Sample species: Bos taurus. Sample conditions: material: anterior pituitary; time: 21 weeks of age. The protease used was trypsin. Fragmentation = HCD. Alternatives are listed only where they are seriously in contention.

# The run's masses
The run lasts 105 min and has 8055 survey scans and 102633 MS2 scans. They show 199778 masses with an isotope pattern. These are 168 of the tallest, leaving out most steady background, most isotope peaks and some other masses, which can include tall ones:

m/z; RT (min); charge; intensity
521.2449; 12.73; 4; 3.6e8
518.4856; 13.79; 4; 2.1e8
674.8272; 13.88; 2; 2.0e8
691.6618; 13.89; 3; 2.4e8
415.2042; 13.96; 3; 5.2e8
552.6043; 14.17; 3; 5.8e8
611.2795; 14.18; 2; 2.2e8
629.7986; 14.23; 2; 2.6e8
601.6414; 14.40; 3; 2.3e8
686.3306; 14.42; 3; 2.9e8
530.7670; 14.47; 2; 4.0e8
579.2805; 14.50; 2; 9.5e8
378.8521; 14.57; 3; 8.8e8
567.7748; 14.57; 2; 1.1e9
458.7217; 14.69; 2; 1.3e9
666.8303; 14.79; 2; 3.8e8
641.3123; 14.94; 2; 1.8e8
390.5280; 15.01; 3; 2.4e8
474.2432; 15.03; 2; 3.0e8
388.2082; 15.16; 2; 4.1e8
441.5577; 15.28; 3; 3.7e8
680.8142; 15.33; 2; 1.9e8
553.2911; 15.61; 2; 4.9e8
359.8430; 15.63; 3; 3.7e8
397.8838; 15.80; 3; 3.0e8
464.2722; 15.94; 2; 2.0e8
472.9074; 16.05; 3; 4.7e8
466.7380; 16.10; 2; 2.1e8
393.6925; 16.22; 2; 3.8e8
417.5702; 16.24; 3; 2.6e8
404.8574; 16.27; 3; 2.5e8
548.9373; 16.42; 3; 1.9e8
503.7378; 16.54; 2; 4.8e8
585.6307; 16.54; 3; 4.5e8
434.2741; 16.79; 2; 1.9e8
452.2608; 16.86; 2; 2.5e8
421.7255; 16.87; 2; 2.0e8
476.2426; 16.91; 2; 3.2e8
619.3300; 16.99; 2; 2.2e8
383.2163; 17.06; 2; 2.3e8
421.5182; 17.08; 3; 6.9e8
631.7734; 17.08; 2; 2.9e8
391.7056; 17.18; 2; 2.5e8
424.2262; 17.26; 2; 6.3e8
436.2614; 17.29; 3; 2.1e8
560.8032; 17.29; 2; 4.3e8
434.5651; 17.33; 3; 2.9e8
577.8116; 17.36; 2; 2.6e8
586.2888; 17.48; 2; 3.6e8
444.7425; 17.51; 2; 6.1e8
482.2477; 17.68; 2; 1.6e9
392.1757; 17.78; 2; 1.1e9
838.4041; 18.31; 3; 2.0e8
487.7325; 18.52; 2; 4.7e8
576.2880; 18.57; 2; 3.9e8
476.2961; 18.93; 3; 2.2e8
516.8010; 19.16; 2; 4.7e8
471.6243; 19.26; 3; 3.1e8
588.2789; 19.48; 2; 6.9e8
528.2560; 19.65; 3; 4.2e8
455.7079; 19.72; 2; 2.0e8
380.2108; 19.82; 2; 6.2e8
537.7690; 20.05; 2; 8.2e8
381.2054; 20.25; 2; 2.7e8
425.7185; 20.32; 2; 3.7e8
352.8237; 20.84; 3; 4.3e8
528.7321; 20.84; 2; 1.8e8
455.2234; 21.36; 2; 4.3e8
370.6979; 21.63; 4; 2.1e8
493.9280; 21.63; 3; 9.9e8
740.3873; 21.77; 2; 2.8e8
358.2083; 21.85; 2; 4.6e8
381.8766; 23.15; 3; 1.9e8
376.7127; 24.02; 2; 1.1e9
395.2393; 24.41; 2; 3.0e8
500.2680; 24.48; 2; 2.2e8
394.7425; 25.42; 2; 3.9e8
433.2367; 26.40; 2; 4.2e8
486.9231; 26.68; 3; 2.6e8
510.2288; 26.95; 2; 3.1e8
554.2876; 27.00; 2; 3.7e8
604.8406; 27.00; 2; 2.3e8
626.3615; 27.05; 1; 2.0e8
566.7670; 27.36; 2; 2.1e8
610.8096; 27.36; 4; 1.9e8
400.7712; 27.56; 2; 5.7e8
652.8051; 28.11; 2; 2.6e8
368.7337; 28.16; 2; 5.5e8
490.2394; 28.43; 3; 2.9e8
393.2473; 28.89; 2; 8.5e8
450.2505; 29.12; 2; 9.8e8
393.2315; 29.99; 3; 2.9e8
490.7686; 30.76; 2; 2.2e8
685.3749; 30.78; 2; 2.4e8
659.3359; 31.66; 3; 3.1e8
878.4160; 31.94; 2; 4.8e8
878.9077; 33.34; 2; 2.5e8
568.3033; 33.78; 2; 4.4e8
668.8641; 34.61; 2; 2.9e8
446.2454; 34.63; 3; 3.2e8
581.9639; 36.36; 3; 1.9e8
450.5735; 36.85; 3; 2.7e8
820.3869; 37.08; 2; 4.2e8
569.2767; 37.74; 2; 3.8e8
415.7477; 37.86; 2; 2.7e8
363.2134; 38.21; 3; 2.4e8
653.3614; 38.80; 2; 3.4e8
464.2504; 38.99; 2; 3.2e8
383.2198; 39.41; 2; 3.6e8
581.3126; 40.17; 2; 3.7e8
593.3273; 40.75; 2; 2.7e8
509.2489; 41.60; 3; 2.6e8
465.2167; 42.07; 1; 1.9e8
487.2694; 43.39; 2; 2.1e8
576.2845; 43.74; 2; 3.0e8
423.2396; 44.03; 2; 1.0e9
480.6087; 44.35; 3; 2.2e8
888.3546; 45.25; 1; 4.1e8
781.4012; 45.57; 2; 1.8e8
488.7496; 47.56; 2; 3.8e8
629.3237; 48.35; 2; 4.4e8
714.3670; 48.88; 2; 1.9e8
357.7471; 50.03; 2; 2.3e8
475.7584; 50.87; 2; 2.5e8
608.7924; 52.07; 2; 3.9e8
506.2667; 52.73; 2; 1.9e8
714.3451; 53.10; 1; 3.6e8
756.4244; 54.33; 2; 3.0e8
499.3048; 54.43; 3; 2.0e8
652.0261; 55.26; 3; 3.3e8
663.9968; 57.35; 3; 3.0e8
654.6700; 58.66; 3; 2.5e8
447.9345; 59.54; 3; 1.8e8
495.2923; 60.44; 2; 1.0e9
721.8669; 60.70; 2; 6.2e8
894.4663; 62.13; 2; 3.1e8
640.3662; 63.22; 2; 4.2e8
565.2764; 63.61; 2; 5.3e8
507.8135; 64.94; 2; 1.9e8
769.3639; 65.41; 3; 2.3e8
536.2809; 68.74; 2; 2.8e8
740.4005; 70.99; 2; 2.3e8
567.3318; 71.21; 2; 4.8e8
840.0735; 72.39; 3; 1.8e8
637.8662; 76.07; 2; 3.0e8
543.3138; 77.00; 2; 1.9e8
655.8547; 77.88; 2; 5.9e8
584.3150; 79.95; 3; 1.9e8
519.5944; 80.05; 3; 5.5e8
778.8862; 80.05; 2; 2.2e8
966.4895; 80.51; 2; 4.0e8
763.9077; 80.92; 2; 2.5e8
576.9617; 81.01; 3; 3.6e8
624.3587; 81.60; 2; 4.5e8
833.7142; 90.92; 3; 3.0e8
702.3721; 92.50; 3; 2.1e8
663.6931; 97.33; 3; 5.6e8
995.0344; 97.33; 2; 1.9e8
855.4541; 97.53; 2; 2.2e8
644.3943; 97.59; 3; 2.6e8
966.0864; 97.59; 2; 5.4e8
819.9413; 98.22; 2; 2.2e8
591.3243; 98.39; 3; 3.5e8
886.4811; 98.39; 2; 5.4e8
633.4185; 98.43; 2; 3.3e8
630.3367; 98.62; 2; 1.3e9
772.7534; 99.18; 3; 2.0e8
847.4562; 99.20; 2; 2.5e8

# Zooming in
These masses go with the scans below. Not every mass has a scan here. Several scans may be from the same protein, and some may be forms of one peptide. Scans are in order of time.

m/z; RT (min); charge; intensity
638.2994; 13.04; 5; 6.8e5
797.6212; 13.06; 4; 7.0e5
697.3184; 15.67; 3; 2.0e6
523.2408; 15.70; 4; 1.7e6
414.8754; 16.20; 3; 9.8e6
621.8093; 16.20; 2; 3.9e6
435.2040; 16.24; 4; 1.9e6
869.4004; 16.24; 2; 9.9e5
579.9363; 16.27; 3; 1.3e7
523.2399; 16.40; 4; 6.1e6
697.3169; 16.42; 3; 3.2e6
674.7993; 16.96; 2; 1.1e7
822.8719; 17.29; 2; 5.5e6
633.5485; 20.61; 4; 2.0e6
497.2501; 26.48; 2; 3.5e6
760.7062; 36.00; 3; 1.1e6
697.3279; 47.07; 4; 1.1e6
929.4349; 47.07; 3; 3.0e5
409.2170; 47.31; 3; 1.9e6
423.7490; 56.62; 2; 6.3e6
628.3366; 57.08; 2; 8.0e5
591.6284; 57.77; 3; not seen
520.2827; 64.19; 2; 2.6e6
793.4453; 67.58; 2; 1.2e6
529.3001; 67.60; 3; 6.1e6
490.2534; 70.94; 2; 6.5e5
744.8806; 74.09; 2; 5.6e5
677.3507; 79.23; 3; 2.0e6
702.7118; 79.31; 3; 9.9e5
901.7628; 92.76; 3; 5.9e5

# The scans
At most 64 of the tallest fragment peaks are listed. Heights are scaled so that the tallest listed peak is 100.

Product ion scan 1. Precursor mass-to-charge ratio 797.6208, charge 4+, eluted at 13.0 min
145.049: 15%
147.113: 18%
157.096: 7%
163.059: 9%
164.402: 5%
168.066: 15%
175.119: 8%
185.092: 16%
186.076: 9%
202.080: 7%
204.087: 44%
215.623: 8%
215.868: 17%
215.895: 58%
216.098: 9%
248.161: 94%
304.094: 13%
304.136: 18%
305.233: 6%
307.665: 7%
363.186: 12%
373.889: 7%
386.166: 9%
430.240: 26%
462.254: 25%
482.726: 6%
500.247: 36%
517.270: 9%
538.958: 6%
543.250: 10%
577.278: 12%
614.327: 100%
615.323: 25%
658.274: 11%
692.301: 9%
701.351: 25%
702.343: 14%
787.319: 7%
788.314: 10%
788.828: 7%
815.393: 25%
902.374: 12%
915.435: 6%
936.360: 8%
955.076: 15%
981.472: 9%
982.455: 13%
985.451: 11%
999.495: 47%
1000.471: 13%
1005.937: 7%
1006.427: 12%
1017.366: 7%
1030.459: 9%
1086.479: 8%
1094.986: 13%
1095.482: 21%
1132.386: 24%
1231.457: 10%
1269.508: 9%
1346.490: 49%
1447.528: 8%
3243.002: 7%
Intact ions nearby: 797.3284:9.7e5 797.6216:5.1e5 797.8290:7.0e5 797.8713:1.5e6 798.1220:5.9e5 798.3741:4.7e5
Labelled peaks:
- y1, 175.119
- y4 2+, 215.623
- y6 2+, 307.665
- internal PSNS, 386.166
- y4, 430.240
- y10 2+, 500.247
- y5, 517.270
- y6, 614.327
- y19 3+, 692.301
- y7, 701.351
- b7, 702.343
- y8, 815.393
- b17 2+, 915.435
- y10-H2O, 981.472
- y10-NH3, 982.455
- b10, 985.451
- y10, 999.495
- b19 2+, 1030.459
- b20-NH3 2+, 1086.479
- b20 2+, 1094.986
- b20 2+ isotope, 1095.482
Interpretation: AASQTDKPADKKEDESQTEEPSNSPSPGTR [0.90]

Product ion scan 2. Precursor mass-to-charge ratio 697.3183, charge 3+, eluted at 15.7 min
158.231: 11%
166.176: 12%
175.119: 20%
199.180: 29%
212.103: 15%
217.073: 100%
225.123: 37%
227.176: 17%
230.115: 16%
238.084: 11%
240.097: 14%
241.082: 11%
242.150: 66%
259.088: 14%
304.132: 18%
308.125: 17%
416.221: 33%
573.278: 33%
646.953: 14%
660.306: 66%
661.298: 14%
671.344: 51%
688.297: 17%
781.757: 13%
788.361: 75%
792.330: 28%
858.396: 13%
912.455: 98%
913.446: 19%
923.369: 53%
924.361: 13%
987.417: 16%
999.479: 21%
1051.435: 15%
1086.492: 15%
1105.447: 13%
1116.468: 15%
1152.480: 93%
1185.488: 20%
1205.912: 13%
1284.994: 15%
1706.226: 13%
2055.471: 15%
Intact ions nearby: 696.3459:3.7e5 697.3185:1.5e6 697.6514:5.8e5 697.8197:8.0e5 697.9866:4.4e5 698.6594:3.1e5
Labelled peaks:
- y1, 175.119
- y5, 573.278
- y6, 660.306
- b6, 688.297
- y7, 788.361
- b8, 858.396
- y10-NH3, 1086.492
- b10, 1116.468
- b11-H2O, 1185.488
Interpretation: EGTREDGLEESVQSSSHSR [0.90]

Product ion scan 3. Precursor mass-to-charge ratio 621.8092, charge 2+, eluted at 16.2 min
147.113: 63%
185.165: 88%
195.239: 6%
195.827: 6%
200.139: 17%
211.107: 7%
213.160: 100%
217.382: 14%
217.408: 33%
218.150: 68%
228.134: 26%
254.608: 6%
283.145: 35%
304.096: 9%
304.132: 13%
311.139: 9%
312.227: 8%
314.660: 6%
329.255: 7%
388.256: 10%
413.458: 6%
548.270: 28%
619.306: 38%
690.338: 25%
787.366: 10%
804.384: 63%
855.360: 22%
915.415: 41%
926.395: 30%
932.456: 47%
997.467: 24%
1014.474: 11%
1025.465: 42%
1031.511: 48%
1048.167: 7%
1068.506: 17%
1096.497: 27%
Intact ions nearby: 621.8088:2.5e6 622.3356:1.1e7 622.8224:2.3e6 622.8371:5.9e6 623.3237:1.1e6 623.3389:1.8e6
Labelled peaks:
- y1, 147.113
- y2-H2O, 200.139
- y2, 218.150
- a2, 283.145
- b2, 311.139
- y4, 388.256
- b7, 855.360
- b8, 926.395
- a9, 997.467
- b9, 1025.465
- a10, 1068.506
- b10, 1096.497
Interpretation: YFSERGDAVAK [0.98]
Probable second peptide in the scan: VLVQNAAGSQEK (2+, m/z 622.34): b2 213.160, b3 312.227, y5 548.270, y6 619.306, y7 690.338, y8 804.384, y10 1031.511

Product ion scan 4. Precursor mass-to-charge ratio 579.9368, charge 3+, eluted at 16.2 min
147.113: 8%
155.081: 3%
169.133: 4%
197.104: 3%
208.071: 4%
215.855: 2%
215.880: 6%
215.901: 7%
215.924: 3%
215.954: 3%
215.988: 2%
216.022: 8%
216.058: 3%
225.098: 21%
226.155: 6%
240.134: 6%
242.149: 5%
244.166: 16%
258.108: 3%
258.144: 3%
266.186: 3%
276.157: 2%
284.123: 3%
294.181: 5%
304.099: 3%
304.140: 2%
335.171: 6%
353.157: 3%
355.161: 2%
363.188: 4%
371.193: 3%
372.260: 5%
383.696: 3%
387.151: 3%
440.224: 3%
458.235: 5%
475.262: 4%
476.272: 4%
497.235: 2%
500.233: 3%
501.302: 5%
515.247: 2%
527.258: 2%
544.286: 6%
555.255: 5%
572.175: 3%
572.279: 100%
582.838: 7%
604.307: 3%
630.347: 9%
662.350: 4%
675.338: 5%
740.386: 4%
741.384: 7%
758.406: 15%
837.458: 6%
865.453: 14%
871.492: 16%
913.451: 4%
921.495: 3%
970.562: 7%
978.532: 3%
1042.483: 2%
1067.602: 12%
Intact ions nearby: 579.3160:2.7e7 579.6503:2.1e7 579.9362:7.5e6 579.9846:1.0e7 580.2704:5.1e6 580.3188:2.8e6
Labelled peaks:
- y1, 147.113
- a2, 197.104
- b2, 225.098
- y2-H2O, 258.144
- y2, 276.157
- b3, 353.157
- y3, 363.188
- y4, 476.272
- y5, 662.350
- y8, 913.451
Interpretation: SHQNTQEGGHWLSEK [0.90]
Probable second peptide in the scan: GPEAQAESAAAR (2+, m/z 579.28): b2 155.081, b3 284.123, b4 355.161, y5 475.262, y6 604.307, y7 675.338

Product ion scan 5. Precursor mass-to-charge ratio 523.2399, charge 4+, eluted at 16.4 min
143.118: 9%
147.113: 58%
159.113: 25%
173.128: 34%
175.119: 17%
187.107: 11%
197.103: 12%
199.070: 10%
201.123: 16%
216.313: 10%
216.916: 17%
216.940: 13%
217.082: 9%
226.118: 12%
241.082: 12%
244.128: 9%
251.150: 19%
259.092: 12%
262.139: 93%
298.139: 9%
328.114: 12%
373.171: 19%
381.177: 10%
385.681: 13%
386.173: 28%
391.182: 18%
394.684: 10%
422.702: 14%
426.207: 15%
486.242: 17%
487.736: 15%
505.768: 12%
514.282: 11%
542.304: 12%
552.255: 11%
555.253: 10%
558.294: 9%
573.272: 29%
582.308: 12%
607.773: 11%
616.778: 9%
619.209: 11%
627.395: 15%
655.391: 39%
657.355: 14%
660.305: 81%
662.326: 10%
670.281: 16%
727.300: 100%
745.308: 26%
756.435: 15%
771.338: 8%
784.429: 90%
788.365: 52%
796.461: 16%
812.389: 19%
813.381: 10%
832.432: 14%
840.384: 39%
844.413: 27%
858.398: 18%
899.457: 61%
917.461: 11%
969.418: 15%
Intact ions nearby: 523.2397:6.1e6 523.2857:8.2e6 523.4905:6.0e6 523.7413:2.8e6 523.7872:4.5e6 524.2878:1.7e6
Same neutral mass as scan 2, at another charge. The peaks in common include scan 2's b8, y1, y6 and y7.
Labelled peaks:
- y1, 175.119
- y7-H2O 2+, 385.681
- y7-NH3 2+, 386.173
- y7 2+, 394.684
- b4-H2O, 426.207
- y4, 486.242
- y9 2+, 487.736
- y10 2+, 552.255
- b5-H2O, 555.253
- b5, 573.272
- y11-H2O 2+, 607.773
- y11 2+, 616.778
- y6, 660.305
- b6-H2O, 670.281
- b7-H2O, 727.300
- b7, 745.308
- y7-NH3, 771.338
- y7, 788.365
- b8-H2O, 840.384
- b8, 858.398
- b9-H2O, 969.418
Interpretation: EGTREDGLEESVQSSSHSR [0.99]
Probable second peptide in the scan: GRGITGIEDK (2+, m/z 523.29): y1 147.113, y2 262.139, y3 391.182, b6 542.304, b7 655.391, b8 784.429, b9 899.457

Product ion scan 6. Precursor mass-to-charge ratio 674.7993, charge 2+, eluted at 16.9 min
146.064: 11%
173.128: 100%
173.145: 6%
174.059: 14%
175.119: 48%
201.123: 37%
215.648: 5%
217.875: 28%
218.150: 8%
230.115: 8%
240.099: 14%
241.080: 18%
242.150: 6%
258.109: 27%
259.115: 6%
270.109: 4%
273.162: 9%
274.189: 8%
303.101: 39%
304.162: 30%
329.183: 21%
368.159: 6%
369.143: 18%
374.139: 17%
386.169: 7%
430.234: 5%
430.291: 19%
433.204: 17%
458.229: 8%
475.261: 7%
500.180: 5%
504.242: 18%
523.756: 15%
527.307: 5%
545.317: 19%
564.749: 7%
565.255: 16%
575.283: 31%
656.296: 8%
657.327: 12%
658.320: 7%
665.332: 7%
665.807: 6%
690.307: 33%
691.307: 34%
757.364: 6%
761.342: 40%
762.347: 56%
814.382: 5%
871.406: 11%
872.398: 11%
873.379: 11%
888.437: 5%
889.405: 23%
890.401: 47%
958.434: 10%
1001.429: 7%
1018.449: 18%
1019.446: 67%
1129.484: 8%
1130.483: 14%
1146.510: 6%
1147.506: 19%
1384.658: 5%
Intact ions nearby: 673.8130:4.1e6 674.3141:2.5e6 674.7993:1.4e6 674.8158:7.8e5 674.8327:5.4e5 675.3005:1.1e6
Labelled peaks:
- a1, 146.064
- b1, 174.059
- y1, 175.119
- y2, 274.189
- b2, 303.101
- b3, 374.139
- y3, 430.291
- b5-H2O, 500.180
- y11 2+, 523.756
- y4-H2O, 527.307
- y4, 545.317
- y7-NH3, 757.364
- y8-NH3, 814.382
- y9-NH3, 871.406
- y9, 888.437
- y10-NH3, 958.434
Interpretation: (ac)-MEASGGGGDDRVR [0.99]
Probable second peptide in the scan: SLQEQADAAEER (2+, m/z 673.81): b2 201.123, y2 304.162, b3 329.183, y3 433.204, b4 458.229, y4 504.242, y5 575.283, b6 657.327, y6 690.307, y7 761.342, y8 889.405, y9 1018.449, y10 1146.510

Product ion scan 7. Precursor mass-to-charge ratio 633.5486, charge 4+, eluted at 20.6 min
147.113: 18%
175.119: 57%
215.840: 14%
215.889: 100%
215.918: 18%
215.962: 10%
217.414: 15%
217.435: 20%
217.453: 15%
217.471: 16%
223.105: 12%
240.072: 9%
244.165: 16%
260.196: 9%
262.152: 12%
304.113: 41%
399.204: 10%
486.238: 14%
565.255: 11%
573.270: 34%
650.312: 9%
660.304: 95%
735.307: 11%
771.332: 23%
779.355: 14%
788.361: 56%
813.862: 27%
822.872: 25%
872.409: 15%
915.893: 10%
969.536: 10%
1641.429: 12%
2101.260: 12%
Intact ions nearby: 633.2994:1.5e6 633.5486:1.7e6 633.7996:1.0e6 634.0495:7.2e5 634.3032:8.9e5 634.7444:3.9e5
Against scan 2, the neutral mass is about 441.23 Da heavier. Shared peaks include scan 2's y1, y5, y6 and y7.
Labelled peaks:
- y1, 175.119
- y2, 262.152
- y3, 399.204
- y4, 486.238
- b10 2+, 565.255
- y5, 573.270
- b12 2+, 650.312
- y6, 660.304
- y7-NH3, 771.332
- b14 2+, 779.355
- y7, 788.361
- b15-H2O 2+, 813.862
- b15 2+, 822.872
- b16 2+, 872.409
Interpretation: DGLREGTREDGLEESVQSSSHSR [0.99]

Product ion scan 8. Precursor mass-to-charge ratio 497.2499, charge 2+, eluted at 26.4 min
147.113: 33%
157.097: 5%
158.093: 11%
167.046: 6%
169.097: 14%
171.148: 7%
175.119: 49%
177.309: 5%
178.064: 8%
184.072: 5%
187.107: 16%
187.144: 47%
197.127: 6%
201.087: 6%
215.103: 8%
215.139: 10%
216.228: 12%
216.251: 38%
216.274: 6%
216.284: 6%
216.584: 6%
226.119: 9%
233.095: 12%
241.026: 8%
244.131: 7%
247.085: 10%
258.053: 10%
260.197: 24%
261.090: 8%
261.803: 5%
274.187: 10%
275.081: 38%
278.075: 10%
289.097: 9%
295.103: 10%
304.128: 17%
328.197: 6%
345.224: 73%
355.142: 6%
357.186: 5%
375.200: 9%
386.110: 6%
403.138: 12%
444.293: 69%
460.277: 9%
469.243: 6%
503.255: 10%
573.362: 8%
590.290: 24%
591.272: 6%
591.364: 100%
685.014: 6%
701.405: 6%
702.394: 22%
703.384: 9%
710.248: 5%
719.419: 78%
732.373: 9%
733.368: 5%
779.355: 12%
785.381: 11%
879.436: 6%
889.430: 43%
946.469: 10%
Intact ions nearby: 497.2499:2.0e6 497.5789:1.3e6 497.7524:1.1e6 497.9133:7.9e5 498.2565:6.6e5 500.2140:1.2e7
Labelled peaks:
- y1-NH3, 158.093
- y1, 175.119
- a2, 247.085
- b2-NH3, 258.053
- y2, 274.187
- b2, 275.081
- internal C(cam)Q, 289.097
- y3-NH3, 328.197
- y3, 345.224
- internal QFV, 375.200
- b3-NH3, 386.110
- b3, 403.138
- y4, 444.293
- y5, 591.364
- y6-NH3, 702.394
- y6, 719.419
Interpretation: NC(cam)QFVAVR [0.99]

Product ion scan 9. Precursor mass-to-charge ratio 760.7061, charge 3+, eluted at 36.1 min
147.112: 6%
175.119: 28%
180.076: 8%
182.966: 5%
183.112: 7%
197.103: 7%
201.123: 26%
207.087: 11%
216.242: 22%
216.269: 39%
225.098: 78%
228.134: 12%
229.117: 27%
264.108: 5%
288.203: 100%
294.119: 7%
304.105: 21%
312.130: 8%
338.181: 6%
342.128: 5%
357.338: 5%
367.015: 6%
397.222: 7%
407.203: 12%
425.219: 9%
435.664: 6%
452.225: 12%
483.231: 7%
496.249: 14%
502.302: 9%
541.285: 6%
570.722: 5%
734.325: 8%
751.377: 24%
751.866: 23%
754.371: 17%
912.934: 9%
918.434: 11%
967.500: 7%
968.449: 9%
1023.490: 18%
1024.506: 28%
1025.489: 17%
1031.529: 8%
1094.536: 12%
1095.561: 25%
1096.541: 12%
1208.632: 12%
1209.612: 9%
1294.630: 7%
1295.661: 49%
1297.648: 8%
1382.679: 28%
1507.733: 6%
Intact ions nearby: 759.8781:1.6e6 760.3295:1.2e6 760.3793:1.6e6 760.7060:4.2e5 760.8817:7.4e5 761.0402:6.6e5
Labelled peaks:
- y1, 175.119
- a2, 201.123
- b2, 229.117
- y6, 734.325
- y14 2+, 754.371
- y17 2+, 912.934
- y8, 918.434
- y18-NH3 2+, 968.449
- y9, 1031.529
- y14, 1507.733
Interpretation: EVVQSTEPNAGHLAIAEC(cam)QAR [0.90]

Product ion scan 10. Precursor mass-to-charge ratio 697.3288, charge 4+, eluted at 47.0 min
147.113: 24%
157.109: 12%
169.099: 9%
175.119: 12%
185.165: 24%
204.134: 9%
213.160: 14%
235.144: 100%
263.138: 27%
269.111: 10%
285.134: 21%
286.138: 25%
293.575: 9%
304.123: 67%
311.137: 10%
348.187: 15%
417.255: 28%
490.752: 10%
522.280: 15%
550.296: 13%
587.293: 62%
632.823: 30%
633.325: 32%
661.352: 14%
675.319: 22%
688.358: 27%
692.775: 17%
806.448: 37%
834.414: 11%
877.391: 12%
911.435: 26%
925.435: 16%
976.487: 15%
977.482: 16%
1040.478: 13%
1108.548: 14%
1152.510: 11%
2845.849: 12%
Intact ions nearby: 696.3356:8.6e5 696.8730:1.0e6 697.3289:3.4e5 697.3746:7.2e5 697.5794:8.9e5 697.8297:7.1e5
Labelled peaks:
- y1, 147.113
- y2, 204.134
- a2, 235.144
- b2, 263.138
- y4, 348.187
- y10, 877.391
Interpretation: VYYFNHITNASQWERPSGNSSGSGK [0.90]

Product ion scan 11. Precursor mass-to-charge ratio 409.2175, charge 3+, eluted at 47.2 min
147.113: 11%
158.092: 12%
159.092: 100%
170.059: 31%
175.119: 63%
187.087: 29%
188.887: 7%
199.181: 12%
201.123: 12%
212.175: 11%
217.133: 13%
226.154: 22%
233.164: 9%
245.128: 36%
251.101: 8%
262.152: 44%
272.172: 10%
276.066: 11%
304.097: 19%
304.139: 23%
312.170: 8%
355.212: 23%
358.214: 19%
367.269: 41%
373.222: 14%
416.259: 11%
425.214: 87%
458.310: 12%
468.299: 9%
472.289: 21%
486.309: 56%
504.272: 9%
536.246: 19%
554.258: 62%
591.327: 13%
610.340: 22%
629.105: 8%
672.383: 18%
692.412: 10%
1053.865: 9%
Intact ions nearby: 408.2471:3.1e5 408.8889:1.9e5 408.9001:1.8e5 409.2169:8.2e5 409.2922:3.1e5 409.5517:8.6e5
Labelled peaks:
- y1-NH3, 158.092
- imm(W), 159.092
- y1, 175.119
- b2, 226.154
- y2-NH3, 245.128
- internal YS, 251.101
- y2, 262.152
- b3-H2O, 355.212
- internal PFI, 358.214
- b3, 373.222
- y3, 425.214
- a4, 458.310
- b4-H2O, 468.299
- b4, 486.309
- y4-H2O, 536.246
- y4, 554.258
- b5, 672.383
Interpretation: KPFIWEYSR [0.99]

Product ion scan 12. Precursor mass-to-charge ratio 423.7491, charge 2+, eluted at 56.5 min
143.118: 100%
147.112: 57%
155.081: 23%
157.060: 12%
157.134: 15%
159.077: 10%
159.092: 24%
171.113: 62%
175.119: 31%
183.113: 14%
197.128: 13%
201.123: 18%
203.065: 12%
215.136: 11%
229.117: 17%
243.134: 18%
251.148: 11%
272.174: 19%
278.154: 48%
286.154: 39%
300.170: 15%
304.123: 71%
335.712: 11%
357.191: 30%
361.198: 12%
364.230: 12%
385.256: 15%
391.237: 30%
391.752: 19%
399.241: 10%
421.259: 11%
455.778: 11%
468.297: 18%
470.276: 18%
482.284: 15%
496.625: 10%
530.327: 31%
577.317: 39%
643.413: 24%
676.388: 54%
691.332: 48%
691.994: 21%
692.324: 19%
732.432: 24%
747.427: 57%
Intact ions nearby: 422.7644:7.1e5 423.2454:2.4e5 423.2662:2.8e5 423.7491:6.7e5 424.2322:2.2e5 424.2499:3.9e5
Labelled peaks:
- a2, 143.118
- y1, 147.112
- imm(W), 159.092
- b2, 171.113
- y2, 278.154
- internal AVW, 357.191
- y3, 391.237
- internal VWI, 399.241
- internal AVWI, 470.276
- y4, 577.317
- y5, 676.388
- y6, 747.427
Interpretation: VAVWIMK [0.99]

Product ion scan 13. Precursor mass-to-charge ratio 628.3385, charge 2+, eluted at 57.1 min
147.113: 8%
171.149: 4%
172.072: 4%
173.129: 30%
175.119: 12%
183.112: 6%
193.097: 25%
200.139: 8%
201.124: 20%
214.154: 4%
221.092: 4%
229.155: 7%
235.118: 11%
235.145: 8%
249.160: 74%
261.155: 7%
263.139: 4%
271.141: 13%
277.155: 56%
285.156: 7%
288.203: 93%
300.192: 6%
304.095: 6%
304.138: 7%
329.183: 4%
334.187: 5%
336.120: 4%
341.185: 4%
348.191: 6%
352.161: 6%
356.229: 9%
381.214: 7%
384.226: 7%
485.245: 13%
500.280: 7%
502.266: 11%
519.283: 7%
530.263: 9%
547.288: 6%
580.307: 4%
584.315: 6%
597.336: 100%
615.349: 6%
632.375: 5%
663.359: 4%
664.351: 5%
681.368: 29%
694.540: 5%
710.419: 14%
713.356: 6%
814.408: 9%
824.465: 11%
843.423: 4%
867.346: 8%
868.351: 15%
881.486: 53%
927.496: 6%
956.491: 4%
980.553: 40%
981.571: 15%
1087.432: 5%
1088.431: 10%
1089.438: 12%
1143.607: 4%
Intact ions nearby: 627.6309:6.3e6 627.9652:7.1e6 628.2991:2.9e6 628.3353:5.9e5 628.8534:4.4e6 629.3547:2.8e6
Labelled peaks:
- y1, 147.113
- a2, 173.129
- b2-H2O, 183.112
- b2, 201.124
- b3, 329.183
- y3, 381.214
- y6, 713.356
- y7, 814.408
- y8, 927.496
Interpretation: SLQLTGFQAYK [0.90]
Probable second peptide in the scan: IYVGNLPPDIR (2+, m/z 628.85): y1 175.119, b2 277.155, y2 288.203, y4 500.280, b5 547.288, y5 597.336, y6 710.419, y7 824.465, y8 881.486, y9 980.553

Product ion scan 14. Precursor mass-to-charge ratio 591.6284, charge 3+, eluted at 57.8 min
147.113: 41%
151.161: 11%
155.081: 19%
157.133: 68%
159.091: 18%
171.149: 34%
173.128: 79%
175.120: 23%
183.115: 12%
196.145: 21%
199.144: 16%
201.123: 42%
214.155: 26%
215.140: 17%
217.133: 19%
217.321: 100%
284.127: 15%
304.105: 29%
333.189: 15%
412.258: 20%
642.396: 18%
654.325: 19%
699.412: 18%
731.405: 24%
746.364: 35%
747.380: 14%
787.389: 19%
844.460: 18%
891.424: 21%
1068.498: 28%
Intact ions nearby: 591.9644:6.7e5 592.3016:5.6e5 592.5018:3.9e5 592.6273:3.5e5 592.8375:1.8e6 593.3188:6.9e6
Labelled peaks:
- y1, 147.113
- imm(W), 159.091
- a2, 171.149
- b2, 199.144
- y2, 333.189
- y6, 747.380
- y8, 891.424
Interpretation: VVASIEPGEGSLEGDWK [0.90]

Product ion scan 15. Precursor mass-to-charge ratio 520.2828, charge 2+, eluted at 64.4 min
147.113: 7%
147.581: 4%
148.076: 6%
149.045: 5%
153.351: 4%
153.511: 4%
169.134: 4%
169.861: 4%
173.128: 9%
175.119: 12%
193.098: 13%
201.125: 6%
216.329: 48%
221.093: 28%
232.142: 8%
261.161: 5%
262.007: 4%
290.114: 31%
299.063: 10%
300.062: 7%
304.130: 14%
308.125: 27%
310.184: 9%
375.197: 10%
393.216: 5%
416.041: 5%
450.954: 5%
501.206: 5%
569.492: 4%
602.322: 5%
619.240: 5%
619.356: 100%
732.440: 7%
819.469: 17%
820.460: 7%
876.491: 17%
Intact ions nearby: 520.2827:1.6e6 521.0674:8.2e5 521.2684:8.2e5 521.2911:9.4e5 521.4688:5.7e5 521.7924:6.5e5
Labelled peaks:
- internal SL-CO, 173.128
- y1, 175.119
- a2, 193.098
- internal SL, 201.125
- b2, 221.093
- b3-H2O, 290.114
- b3, 308.125
- y5 2+, 310.184
- y5, 619.356
- y6, 732.440
- y7, 819.469
- y8, 876.491
Interpretation: YGSLPFSIR [0.99]

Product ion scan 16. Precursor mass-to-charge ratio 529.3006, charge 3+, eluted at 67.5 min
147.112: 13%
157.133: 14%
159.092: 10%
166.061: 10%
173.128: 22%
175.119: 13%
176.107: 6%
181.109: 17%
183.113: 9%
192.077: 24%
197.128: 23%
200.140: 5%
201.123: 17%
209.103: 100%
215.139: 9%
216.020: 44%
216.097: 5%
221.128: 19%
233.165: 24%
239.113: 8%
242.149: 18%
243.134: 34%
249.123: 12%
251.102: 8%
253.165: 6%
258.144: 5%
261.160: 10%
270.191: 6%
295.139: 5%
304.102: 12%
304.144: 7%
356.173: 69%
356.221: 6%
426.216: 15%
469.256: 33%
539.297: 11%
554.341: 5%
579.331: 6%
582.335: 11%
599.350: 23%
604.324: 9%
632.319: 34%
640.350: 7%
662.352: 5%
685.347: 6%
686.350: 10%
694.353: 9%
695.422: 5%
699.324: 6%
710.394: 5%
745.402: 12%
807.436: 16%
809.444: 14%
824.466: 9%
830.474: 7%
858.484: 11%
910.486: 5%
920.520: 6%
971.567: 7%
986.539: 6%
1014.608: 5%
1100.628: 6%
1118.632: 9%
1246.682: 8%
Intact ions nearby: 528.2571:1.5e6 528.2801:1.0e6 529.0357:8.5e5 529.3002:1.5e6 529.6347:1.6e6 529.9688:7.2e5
Labelled peaks:
- a2, 181.109
- b2, 209.103
- y2-H2O, 242.149
- y2-NH3, 243.134
- b3, 356.173
- b4, 469.256
- a5, 604.324
- b5, 632.319
- y6-H2O, 710.394
- b6, 745.402
- y7-NH3, 824.466
- b7, 858.484
Interpretation: AHFLYILRPSQQL [0.99]

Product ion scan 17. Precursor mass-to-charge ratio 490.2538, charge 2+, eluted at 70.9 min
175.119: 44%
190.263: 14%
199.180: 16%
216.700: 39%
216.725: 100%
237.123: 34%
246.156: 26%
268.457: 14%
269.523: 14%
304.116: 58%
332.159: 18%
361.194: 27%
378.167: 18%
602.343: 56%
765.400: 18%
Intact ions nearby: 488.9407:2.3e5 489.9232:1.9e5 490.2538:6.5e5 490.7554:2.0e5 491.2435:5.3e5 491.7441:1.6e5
Labelled peaks:
- y1, 175.119
- b3, 378.167
- y4, 602.343
- y5, 765.400
Interpretation: (ac)-ATYLQWR [0.99]

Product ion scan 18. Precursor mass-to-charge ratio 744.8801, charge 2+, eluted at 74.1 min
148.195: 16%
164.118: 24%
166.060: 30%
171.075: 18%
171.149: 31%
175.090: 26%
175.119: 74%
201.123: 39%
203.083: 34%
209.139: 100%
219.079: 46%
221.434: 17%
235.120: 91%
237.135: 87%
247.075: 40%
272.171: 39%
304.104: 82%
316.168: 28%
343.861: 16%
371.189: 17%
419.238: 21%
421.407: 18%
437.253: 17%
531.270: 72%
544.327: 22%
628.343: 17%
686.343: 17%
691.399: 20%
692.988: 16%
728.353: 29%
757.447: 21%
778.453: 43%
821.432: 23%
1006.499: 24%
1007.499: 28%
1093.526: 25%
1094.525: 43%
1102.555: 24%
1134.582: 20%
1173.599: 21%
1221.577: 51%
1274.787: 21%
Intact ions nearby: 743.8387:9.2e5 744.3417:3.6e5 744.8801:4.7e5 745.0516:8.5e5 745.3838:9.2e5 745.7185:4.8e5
Labelled peaks:
- a2, 175.090
- y1, 175.119
- b2, 203.083
- b3, 316.168
- y4, 531.270
- y9, 1102.555
- y10, 1173.599
Interpretation: MALADTELLPC(cam)VR [0.99]

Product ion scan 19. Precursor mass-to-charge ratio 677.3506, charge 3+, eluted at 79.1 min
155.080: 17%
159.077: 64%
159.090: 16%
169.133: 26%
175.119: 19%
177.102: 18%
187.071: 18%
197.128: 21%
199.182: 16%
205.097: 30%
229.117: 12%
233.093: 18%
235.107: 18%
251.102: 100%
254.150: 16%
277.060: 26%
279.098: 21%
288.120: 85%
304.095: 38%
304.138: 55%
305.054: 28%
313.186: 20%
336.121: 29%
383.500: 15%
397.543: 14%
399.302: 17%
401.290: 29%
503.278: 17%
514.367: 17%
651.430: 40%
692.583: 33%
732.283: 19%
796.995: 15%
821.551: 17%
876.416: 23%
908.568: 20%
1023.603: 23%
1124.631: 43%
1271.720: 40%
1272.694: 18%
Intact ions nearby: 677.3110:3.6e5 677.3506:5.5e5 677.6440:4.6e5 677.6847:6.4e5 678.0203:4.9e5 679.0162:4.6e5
Labelled peaks:
- b2, 159.077
- y1, 175.119
- internal GPV, 254.150
- b3, 288.120
- y3, 401.290
- y4, 514.367
- y5, 651.430
- y7, 821.551
- y8, 908.568
- y9, 1023.603
- y10, 1124.631
- y11, 1271.720
Interpretation: TGEMSGPVFTDSGIHIILR [0.99]

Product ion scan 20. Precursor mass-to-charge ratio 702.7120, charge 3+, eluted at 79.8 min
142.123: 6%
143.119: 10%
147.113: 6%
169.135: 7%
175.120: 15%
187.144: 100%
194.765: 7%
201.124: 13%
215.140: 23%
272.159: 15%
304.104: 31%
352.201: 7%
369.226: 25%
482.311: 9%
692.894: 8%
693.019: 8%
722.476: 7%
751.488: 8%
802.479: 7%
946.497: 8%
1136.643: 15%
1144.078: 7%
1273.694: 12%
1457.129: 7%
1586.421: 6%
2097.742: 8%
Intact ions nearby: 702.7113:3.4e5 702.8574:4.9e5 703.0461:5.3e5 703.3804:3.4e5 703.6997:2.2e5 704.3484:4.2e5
Labelled peaks:
- y1, 175.120
- a2, 187.144
- b2, 215.140
- b3, 272.159
- y3-NH3, 352.201
- y3, 369.226
- y4, 482.311
- y7, 751.488
- y18 2+, 946.497
- y11, 1136.643
- y12, 1273.694
Interpretation: TIGVMTMVHGDNVGLVLPPR [0.90]

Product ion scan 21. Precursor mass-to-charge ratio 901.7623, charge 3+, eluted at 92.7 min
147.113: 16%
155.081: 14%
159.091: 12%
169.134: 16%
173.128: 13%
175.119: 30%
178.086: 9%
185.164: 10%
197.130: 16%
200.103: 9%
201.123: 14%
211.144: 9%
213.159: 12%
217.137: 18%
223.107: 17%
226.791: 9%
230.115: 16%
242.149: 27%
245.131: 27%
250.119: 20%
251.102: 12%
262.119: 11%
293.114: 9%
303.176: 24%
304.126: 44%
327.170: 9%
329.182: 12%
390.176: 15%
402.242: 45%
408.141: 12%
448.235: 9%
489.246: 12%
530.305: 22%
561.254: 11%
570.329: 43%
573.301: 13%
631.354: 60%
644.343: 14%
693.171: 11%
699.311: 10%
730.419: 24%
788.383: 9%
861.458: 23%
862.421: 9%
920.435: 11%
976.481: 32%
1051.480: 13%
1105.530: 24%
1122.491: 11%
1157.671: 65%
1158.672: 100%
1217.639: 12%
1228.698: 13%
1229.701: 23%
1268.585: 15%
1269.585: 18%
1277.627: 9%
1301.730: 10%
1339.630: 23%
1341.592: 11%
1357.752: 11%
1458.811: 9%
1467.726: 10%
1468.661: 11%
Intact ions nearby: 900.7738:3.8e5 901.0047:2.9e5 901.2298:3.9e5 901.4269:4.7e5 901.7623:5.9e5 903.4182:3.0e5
Labelled peaks:
- y1, 175.119
- b2, 262.119
- y2, 303.176
- internal VTQ, 329.182
- b3, 390.176
- y3, 402.242
- internal YED, 408.141
- b4, 489.246
- y4, 530.305
- y5, 631.354
- y6, 730.419
- y7, 861.458
- y8, 976.481
- y9, 1105.530
- y10, 1268.585
- y10 isotope, 1269.585
- y11, 1339.630
Interpretation: FNQVSSQQMAIQAYEDMVTQVQR with an M+2 precursor [0.90]

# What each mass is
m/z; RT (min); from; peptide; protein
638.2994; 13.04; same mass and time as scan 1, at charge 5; AASQTDKPADKKEDESQTEEPSNSPSPGTR; EVL
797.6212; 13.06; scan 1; AASQTDKPADKKEDESQTEEPSNSPSPGTR; EVL
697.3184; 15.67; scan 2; EGTREDGLEESVQSSSHSR; DKKL1
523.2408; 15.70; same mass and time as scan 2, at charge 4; EGTREDGLEESVQSSSHSR; DKKL1
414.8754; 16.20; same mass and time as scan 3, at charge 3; YFSERGDAVAK; PSME2
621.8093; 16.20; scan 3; YFSERGDAVAK; PSME2
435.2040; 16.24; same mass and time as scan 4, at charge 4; SHQNTQEGGHWLSEK; DKKL1
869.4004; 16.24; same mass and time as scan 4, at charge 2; SHQNTQEGGHWLSEK; DKKL1
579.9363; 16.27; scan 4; SHQNTQEGGHWLSEK; DKKL1
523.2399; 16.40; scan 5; EGTREDGLEESVQSSSHSR; DKKL1
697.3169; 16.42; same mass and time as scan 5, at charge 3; EGTREDGLEESVQSSSHSR; DKKL1
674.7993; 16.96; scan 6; (ac)-MEASGGGGDDRVR; VAMP8
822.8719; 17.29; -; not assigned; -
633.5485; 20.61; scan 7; DGLREGTREDGLEESVQSSSHSR; DKKL1
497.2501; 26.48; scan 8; NC(cam)QFVAVR; EPRS1
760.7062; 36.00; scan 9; EVVQSTEPNAGHLAIAEC(cam)QAR; SIRT5
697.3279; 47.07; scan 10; VYYFNHITNASQWERPSGNSSGSGK; PIN1
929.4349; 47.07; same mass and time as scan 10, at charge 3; VYYFNHITNASQWERPSGNSSGSGK; PIN1
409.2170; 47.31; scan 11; KPFIWEYSR; EPRS1
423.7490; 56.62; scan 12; VAVWIMK; DKKL1
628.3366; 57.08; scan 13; SLQLTGFQAYK; VPS11
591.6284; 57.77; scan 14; VVASIEPGEGSLEGDWK; DKKL1
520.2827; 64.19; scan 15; YGSLPFSIR; ACO1
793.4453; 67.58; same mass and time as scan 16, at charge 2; AHFLYILRPSQQL; DKKL1
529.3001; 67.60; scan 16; AHFLYILRPSQQL; DKKL1
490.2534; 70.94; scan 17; (ac)-ATYLQWR; VPS11
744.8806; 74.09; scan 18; MALADTELLPC(cam)VR; AIFM2
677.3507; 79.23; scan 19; TGEMSGPVFTDSGIHIILR; PIN1
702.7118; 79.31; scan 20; TIGVMTMVHGDNVGLVLPPR; EPRS1
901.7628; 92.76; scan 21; FNQVSSQQMAIQAYEDMVTQVQR with an M+2 precursor; AIFM2

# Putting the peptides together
- Scans 2, 4, 5, 7, 12, 14 and 16: 6 peptides of Dickkopf like acrosomal protein 1 (DKKL1, A0A3Q1MP85). These scans cover residues 174-190, 218-224, 230-244, 253-275 and 281-293 of its 293 residues.
- Scans 8, 11 and 20: 3 peptides of Bifunctional glutamate/proline--tRNA ligase (EPRS1, A0AAA9TMZ2). These scans cover residues 417-425, 1285-1304 and 1382-1389 of its 1518 residues.
- Scans 10 and 19: 2 peptides of Peptidyl-prolyl cis-trans isomerase NIMA-interacting 1 (PIN1, Q5BIN5). These scans cover residues 22-46 and 143-161 of its 163 residues.
- Scans 13 and 17: 2 peptides of Vacuolar protein sorting-associated protein 11 homolog (VPS11, Q24K07). These scans cover residues 2-8 and 74-84 of its 941 residues.
- Scans 18 and 21: 2 peptides of Ferroptosis suppressor protein 1 (AIFM2, A5PJM4). These scans cover residues 119-141 and 177-189 of its 373 residues.